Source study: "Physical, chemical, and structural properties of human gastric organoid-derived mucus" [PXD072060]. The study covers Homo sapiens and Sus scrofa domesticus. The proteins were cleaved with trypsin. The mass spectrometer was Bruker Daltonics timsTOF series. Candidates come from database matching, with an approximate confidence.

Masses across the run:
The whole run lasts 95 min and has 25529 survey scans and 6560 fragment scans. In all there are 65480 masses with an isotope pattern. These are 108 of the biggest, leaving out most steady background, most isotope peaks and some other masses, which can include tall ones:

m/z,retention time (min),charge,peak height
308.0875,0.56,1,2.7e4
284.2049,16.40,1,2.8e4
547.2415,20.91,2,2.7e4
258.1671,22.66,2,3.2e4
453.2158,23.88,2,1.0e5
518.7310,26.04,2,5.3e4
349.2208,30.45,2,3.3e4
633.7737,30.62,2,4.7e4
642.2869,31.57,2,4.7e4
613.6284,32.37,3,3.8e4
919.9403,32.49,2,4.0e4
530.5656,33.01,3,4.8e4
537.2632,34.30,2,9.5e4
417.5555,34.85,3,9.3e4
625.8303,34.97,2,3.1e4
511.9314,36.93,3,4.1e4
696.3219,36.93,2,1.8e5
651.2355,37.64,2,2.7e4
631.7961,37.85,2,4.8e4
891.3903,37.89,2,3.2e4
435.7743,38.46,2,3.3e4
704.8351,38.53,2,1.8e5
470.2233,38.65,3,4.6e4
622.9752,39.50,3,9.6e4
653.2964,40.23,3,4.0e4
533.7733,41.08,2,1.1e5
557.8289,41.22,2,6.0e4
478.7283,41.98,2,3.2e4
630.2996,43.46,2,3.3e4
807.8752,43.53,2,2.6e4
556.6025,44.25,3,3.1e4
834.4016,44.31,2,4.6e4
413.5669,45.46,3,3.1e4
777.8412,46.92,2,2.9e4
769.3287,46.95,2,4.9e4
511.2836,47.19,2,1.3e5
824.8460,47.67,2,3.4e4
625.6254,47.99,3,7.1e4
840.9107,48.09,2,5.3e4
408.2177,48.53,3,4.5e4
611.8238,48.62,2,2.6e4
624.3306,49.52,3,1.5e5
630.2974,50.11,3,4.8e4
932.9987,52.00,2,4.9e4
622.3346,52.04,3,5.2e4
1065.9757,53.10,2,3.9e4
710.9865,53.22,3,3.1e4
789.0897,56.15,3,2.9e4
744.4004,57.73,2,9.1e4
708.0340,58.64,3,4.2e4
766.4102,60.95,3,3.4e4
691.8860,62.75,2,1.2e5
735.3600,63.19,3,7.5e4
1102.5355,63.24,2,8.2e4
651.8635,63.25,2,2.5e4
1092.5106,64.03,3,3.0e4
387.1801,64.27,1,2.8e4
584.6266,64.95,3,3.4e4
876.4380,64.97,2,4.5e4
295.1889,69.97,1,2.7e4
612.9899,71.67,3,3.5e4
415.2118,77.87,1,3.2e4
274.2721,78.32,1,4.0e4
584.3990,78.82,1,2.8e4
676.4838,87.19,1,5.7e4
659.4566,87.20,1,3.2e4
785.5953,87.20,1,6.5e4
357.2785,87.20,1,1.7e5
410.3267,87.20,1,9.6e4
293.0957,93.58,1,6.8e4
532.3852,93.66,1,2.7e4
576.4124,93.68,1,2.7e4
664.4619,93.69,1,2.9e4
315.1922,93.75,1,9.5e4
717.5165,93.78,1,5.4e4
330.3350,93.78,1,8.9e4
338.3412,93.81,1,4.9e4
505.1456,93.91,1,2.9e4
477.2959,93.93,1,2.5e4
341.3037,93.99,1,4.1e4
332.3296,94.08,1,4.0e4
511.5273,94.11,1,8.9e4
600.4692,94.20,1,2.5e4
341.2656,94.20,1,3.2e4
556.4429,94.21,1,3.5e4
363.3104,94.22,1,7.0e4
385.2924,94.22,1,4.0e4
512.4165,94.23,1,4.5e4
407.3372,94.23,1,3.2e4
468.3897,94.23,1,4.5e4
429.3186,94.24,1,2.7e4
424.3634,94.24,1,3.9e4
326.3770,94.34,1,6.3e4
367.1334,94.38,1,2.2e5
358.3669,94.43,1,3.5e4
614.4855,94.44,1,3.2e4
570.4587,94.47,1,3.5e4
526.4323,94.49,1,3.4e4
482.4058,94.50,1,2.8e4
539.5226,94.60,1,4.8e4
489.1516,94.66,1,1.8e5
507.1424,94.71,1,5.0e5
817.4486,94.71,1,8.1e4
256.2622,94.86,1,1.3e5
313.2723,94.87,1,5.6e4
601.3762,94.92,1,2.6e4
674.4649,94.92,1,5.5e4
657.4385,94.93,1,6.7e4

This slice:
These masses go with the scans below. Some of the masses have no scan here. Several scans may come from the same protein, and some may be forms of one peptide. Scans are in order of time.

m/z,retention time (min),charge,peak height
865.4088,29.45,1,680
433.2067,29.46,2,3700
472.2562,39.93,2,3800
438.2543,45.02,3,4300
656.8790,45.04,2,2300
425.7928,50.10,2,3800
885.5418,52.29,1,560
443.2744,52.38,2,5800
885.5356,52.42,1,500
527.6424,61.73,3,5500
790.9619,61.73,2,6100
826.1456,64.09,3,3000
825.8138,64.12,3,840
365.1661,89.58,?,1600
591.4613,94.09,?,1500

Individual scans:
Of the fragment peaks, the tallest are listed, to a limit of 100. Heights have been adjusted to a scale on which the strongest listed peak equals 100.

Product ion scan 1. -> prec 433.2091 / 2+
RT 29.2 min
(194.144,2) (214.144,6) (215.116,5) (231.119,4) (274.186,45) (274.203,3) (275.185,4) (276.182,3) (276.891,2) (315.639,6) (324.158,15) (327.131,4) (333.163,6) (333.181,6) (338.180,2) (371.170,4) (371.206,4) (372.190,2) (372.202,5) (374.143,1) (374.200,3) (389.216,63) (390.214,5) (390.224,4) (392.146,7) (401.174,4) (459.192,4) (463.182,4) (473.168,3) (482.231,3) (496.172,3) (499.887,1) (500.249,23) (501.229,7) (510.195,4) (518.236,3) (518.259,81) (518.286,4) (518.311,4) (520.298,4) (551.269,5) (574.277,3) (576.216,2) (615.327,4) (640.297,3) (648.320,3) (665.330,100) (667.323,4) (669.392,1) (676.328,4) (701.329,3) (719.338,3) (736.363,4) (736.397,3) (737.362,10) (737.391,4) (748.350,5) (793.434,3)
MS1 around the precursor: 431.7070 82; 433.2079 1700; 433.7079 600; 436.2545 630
Annotation: 274.186 -> y2 +VR, 389.216 -> y3 +D, 518.259 -> y4 +E, 665.330 -> y5 +F, 333.163 -> y5^2+, 736.363 -> y6 +A, 371.206 -> y3-H2O, 372.190 -> y3-NH3, 500.249 -> y4-H2O, 501.229 -> y4-NH3, 324.158 -> y5-H2O^2+, 719.338 -> y6-NH3, 459.192 -> b4-H2O, 392.146 -> internal-FED, 463.182 -> internal-AFED
Peptide call: EAFEDVR 0.99
From: BPI fold containing family B member 1 (BPIFB1, A0A8D1KXC5, Sus scrofa)

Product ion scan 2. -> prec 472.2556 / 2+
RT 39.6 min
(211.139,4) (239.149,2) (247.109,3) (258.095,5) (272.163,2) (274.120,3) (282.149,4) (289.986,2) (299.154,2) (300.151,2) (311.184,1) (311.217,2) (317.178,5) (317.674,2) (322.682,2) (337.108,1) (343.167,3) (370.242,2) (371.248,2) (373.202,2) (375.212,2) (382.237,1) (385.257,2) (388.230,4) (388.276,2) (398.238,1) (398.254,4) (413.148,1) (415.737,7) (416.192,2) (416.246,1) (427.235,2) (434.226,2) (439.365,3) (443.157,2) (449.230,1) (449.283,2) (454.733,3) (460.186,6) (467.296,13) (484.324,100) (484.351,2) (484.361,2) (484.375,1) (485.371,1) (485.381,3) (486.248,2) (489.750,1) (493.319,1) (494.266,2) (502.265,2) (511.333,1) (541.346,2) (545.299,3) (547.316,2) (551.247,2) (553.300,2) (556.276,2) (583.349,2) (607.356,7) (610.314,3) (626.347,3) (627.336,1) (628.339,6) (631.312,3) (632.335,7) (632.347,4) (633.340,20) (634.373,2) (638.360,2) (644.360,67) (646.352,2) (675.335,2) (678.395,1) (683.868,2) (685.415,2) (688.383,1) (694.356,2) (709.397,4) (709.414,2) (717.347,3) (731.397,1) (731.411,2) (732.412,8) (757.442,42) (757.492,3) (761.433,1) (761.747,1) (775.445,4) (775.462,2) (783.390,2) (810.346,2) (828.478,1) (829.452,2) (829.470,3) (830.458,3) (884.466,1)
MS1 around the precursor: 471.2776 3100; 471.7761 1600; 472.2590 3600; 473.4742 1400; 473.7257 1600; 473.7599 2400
Annotation: 484.324 -> y4, 644.360 -> y5 +C(+57.02), 322.682 -> y5^2+, 757.442 -> y6 +L, 300.151 -> b3 +GEL, 460.186 -> b4 +C(+57.02), 370.242 -> y3-NH3, 467.296 -> y4-NH3, 627.336 -> y5-NH3, 282.149 -> b3-H2O, 272.163 -> a3, 274.120 -> internal-LC(+57.02)
Peptide call: GELC(+57.02)PVLR 0.70; else something else 0.30
From: BPI fold containing family B member 1 (BPIFB1, A0A8D1KXC5, Sus scrofa), if the peptide is right

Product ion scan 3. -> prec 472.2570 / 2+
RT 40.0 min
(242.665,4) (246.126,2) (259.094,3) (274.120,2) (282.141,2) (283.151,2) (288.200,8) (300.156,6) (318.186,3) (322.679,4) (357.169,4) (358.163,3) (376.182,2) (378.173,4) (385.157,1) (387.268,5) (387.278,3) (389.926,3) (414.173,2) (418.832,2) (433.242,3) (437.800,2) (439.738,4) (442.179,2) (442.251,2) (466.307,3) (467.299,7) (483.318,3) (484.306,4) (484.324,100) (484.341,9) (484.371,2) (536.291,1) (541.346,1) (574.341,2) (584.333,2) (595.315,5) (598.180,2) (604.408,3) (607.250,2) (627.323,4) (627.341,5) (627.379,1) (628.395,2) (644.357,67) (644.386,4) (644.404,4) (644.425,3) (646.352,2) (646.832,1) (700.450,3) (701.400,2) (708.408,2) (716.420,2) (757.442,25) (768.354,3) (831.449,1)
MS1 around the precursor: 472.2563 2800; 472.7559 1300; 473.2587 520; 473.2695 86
Annotation: 288.200 -> y2 +LR, 387.268 -> y3 +V, 484.324 -> y4 +P, 242.665 -> y4^2+, 644.357 -> y5 +C(+57.02), 322.679 -> y5^2+, 757.442 -> y6 +L, 300.156 -> b3 +GEL, 467.299 -> y4-NH3, 627.323 -> y5-NH3, 282.141 -> b3-H2O, 442.179 -> b4-H2O, 246.126 -> internal-LC(+57.02)-CO, 274.120 -> internal-LC(+57.02)
Peptide call: GELC(+57.02)PVLR 0.98
From: BPI fold containing family B member 1 (BPIFB1, A0A8D1KXC5, Sus scrofa)

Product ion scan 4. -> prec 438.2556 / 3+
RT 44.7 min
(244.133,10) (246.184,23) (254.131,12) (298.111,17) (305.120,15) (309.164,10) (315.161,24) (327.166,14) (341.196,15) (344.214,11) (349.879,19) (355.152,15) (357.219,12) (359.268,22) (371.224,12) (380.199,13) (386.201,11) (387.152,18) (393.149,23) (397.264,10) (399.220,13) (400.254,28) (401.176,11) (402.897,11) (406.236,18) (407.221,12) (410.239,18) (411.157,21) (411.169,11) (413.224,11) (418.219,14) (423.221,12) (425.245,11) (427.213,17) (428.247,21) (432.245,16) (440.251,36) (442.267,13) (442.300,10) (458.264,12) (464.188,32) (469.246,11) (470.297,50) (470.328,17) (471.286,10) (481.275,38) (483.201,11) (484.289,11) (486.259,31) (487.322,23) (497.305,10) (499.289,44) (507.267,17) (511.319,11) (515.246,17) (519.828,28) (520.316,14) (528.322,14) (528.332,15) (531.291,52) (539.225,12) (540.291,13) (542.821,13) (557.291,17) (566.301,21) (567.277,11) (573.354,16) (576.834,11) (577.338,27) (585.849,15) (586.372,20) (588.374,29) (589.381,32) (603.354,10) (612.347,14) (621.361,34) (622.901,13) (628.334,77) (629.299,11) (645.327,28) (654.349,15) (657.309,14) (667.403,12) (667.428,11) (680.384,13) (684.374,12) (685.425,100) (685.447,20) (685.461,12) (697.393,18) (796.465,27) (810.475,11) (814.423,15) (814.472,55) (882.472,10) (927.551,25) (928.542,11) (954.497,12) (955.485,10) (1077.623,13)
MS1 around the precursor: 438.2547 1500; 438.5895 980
Annotation: 246.184 -> y2 +VK, 359.268 -> y3 +I, 487.322 -> y4 +Q, 588.374 -> y5 +T, 685.425 -> y6 +P, 814.472 -> y7 +E, 927.551 -> y8 +L, 528.322 -> y9^2+ +K, 585.849 -> y10^2+ +D, 621.361 -> y11^2+ +A, 386.201 -> b4, 499.289 -> b5 +L, 628.334 -> b6 +E, 954.497 -> b9 +PTQ, 470.297 -> y4-NH3, 667.403 -> y6-H2O, 796.465 -> y7-H2O, 399.220 -> y7-NH3^2+, 576.834 -> y10-H2O^2+, 577.338 -> y10-NH3^2+, 612.347 -> y11-H2O^2+, 481.275 -> b5-H2O, 432.245 -> precursor-H2O^3+, 327.166 -> internal-PTQ, 440.251 -> internal-PTQI, 442.267 -> internal-TQIV, 486.259 -> internal-DKLE
Peptide call: AADKLEPTQIVK 0.99
From: BPI fold containing family B member 1 (BPIFB1, A0A8D1KXC5, Sus scrofa)

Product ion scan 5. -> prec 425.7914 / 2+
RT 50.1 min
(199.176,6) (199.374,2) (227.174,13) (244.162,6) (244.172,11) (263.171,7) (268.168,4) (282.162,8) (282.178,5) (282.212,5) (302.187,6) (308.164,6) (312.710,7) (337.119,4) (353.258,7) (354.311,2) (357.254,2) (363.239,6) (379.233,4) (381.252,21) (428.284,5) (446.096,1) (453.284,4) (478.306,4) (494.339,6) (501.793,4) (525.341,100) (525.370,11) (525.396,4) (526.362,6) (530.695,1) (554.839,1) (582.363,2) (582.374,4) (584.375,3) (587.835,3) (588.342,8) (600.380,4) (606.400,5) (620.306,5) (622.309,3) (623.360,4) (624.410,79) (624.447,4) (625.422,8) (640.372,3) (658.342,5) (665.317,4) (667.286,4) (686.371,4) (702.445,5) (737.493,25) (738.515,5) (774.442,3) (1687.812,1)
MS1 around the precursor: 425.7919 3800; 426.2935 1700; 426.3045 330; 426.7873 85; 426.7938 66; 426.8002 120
Annotation: 244.162 -> y2 +PK, 357.254 -> y3 +L, 428.284 -> y4 +A, 525.341 -> y5 +P, 263.171 -> y5^2+, 624.410 -> y6 +V, 312.710 -> y6^2+, 737.493 -> y7 +L, 227.174 -> b2 +LL, 494.339 -> b5 +VPA, 268.168 -> internal-VPA, 379.233 -> internal-PALP, 381.252 -> internal-LVPA
Peptide call: LLVPALPK 0.99
From: BPI fold containing family B member 1 (BPIFB1, A0A8D1KXC5, Sus scrofa)

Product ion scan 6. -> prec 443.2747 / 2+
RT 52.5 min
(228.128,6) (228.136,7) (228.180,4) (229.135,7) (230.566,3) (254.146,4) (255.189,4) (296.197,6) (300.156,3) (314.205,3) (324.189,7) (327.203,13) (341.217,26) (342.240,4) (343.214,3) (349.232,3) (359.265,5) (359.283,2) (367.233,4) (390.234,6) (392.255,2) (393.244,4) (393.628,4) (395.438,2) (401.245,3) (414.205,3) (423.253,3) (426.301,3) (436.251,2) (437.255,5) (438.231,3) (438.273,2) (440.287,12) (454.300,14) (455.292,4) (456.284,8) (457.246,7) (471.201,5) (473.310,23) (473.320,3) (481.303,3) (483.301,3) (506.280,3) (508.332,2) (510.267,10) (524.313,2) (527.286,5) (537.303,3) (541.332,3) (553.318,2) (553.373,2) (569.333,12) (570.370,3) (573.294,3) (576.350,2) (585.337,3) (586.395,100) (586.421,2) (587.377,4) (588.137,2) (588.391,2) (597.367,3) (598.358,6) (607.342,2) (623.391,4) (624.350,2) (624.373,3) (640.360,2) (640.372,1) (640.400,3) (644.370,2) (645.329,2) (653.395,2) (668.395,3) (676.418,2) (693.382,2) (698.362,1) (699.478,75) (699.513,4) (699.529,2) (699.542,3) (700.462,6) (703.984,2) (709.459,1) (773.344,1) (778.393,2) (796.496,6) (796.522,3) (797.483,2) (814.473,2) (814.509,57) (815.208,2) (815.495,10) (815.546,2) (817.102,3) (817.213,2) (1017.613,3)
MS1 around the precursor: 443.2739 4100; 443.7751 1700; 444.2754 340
Annotation: 359.265 -> y3 +LVK, 473.310 -> y4 +N, 586.395 -> y5 +L, 699.478 -> y6 +L, 814.509 -> y7 +D, 300.156 -> b3 +ADL, 527.286 -> b5 +LN, 640.372 -> b6 +L, 342.240 -> y3-NH3, 456.284 -> y4-NH3, 796.496 -> y7-H2O, 797.483 -> y7-NH3, 228.136 -> internal-LN, 327.203 -> internal-NLV, 341.217 -> internal-LLN, 440.287 -> internal-LNLV
Peptide call: ADLLNLVK 0.99
From: BPI fold containing family B member 1 (BPIFB1, A0A8D1KXC5, Sus scrofa)

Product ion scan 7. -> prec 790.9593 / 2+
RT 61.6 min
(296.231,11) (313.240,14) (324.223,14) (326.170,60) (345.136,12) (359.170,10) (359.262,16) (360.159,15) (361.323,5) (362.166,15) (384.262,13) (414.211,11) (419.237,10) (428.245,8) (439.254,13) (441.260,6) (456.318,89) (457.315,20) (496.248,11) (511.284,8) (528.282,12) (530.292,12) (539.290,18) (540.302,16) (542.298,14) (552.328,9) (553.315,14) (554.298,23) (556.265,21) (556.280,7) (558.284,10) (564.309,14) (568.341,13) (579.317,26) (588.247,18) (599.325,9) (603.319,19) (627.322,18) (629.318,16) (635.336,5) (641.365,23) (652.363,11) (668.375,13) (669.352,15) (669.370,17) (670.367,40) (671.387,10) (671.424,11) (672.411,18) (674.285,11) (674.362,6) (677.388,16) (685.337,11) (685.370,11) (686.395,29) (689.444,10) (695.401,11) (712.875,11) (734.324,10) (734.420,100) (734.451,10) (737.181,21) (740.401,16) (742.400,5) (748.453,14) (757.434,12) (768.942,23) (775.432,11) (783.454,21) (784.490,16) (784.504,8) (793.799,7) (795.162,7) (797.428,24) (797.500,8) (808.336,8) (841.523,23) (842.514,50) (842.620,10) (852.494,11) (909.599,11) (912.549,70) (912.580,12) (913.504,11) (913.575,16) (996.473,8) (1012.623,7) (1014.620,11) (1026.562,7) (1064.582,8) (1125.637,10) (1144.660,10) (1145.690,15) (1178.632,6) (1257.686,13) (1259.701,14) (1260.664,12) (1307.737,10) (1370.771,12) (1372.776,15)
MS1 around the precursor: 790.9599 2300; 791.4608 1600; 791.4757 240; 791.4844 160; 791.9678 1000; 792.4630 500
Annotation: 359.262 -> y3 +LVK, 456.318 -> y4 +P, 784.490 -> y7 +LNT, 841.523 -> y8 +G, 912.549 -> y9 +A, 1257.686 -> y12 +DMV, 1370.771 -> y13 +L, 734.420 -> y14^2+ +P, 324.223 -> b3 +IPL, 439.254 -> b4 +D, 669.370 -> b6 +MV, 740.401 -> b7 +A, 797.428 -> b8 +G, 1125.637 -> y11-NH3, 677.388 -> y13-NH3^2+, 296.231 -> a3, 641.365 -> a6, 326.170 -> internal-PLD, 360.159 -> internal-LDM, 556.280 -> internal-PLDMV
Peptide call: IPLDMVAGLNTPLVK 0.99
From: BPI fold containing family B member 1 (BPIFB1, A0A8D1KXC5, Sus scrofa)

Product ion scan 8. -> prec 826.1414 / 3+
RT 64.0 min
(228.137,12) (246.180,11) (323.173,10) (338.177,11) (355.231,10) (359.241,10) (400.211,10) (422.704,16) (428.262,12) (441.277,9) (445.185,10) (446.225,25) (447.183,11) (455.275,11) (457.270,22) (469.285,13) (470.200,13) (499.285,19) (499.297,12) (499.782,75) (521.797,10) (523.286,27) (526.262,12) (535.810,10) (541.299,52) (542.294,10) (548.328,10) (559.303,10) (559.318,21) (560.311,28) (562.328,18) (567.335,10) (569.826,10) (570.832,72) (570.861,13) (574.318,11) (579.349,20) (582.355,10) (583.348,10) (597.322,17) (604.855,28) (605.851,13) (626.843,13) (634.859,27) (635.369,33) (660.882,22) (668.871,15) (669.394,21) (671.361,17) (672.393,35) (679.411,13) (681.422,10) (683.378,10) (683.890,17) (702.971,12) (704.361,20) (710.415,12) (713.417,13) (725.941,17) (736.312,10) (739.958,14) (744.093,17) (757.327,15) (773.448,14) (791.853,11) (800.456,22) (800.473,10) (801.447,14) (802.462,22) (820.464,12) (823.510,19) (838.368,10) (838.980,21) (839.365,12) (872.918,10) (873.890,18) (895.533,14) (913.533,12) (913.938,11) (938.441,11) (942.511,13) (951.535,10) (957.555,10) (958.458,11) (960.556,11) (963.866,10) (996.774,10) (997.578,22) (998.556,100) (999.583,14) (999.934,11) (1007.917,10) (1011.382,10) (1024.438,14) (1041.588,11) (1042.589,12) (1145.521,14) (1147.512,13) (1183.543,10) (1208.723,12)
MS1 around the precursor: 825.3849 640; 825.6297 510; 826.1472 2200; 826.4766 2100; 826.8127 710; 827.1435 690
Annotation: 246.180 -> y2 +VK, 998.556 -> y9, 499.782 -> y9^2+, 604.855 -> y11^2+ +PL, 668.871 -> y12^2+ +Q, 838.980 -> y15^2+ +LQV, 446.225 -> b5, 559.303 -> b6 +I, 672.393 -> b7 +L, 800.456 -> b8 +Q, 913.533 -> b9 +L, 1041.588 -> b10 +Q, 773.448 -> y14-H2O^2+, 541.299 -> b6-H2O, 895.533 -> b9-H2O, 820.464 -> precursor-NH3^3+, 355.231 -> internal-ILQ, 1042.589 -> b10 isotope
Peptide call: VTSASILQLQVQPLPN(+0.98)GQELLVK 0.45; else VTSASILQLQVQPLPNGQ(+0.98)ELLVK 0.05; else something else 0.50
From: BPI fold containing family B member 1 (BPIFB1, A0A8D1KXC5, Sus scrofa), if the peptide is right

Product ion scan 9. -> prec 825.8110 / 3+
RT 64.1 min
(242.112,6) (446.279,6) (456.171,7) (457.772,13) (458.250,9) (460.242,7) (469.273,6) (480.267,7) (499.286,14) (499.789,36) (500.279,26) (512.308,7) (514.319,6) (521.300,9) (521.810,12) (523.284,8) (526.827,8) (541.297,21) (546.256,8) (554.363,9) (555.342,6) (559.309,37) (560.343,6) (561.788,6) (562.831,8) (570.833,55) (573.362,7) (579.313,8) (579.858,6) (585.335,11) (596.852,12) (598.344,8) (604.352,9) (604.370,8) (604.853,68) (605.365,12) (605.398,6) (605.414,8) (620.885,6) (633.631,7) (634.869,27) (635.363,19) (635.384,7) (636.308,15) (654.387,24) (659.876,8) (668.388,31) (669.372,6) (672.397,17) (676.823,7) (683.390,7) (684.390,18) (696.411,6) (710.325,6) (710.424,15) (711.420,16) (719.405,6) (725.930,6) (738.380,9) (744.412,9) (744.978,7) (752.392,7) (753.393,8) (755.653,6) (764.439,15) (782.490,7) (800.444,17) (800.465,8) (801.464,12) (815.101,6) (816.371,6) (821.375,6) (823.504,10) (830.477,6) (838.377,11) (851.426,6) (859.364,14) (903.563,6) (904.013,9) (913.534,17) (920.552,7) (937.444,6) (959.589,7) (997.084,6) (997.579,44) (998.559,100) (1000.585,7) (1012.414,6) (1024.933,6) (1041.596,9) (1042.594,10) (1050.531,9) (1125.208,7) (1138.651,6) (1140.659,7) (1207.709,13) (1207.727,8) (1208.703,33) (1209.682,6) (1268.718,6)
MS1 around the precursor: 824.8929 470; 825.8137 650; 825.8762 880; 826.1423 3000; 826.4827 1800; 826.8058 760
Annotation: 997.579 -> y9, 499.286 -> y9^2+, 1207.709 -> y11 +PL, 604.352 -> y11^2+, 668.388 -> y12^2+ +Q, 559.309 -> b6, 672.397 -> b7 +L, 800.444 -> b8 +Q, 913.534 -> b9 +L, 1041.596 -> b10 +Q, 1140.659 -> b11 +V, 1268.718 -> b12 +Q, 659.876 -> y12-NH3^2+, 541.297 -> b6-H2O, 654.387 -> b7-H2O, 469.273 -> internal-QLQV, 1042.594 -> b10 isotope
Peptide call: VTSASILQLQVQPLPNGQELLVK 0.90
From: BPI fold containing family B member 1 (BPIFB1, A0A8D1KXC5, Sus scrofa)

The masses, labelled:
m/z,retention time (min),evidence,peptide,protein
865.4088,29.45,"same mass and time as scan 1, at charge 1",EAFEDVR,BPIFB1
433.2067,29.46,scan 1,EAFEDVR,BPIFB1
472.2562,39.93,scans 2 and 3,GELC(+57.02)PVLR,BPIFB1
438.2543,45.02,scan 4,AADKLEPTQIVK,BPIFB1
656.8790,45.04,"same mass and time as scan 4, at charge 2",AADKLEPTQIVK,BPIFB1
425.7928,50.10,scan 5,LLVPALPK,BPIFB1
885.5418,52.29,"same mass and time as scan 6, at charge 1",ADLLNLVK,BPIFB1
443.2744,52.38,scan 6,ADLLNLVK,BPIFB1
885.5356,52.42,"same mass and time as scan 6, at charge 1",ADLLNLVK,BPIFB1
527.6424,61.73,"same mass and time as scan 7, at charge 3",IPLDMVAGLNTPLVK,BPIFB1
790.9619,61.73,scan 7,IPLDMVAGLNTPLVK,BPIFB1
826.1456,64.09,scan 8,VTSASILQLQVQPLPN(+0.98)GQELLVK (only a guess),"BPIFB1, if the peptide is right"
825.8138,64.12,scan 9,VTSASILQLQVQPLPNGQELLVK,BPIFB1
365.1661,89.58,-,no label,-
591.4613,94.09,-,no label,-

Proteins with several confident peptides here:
- Scans 1, 3, 4, 5, 6, 7 and 9: 7 peptides of BPI fold containing family B member 1 (BPIFB1, A0A8D1KXC5, Sus scrofa). These scans cover residues 86-123, 184-191, 195-217 and 325-336 of its 472 residues. Scans 2 and 8 may belong here too.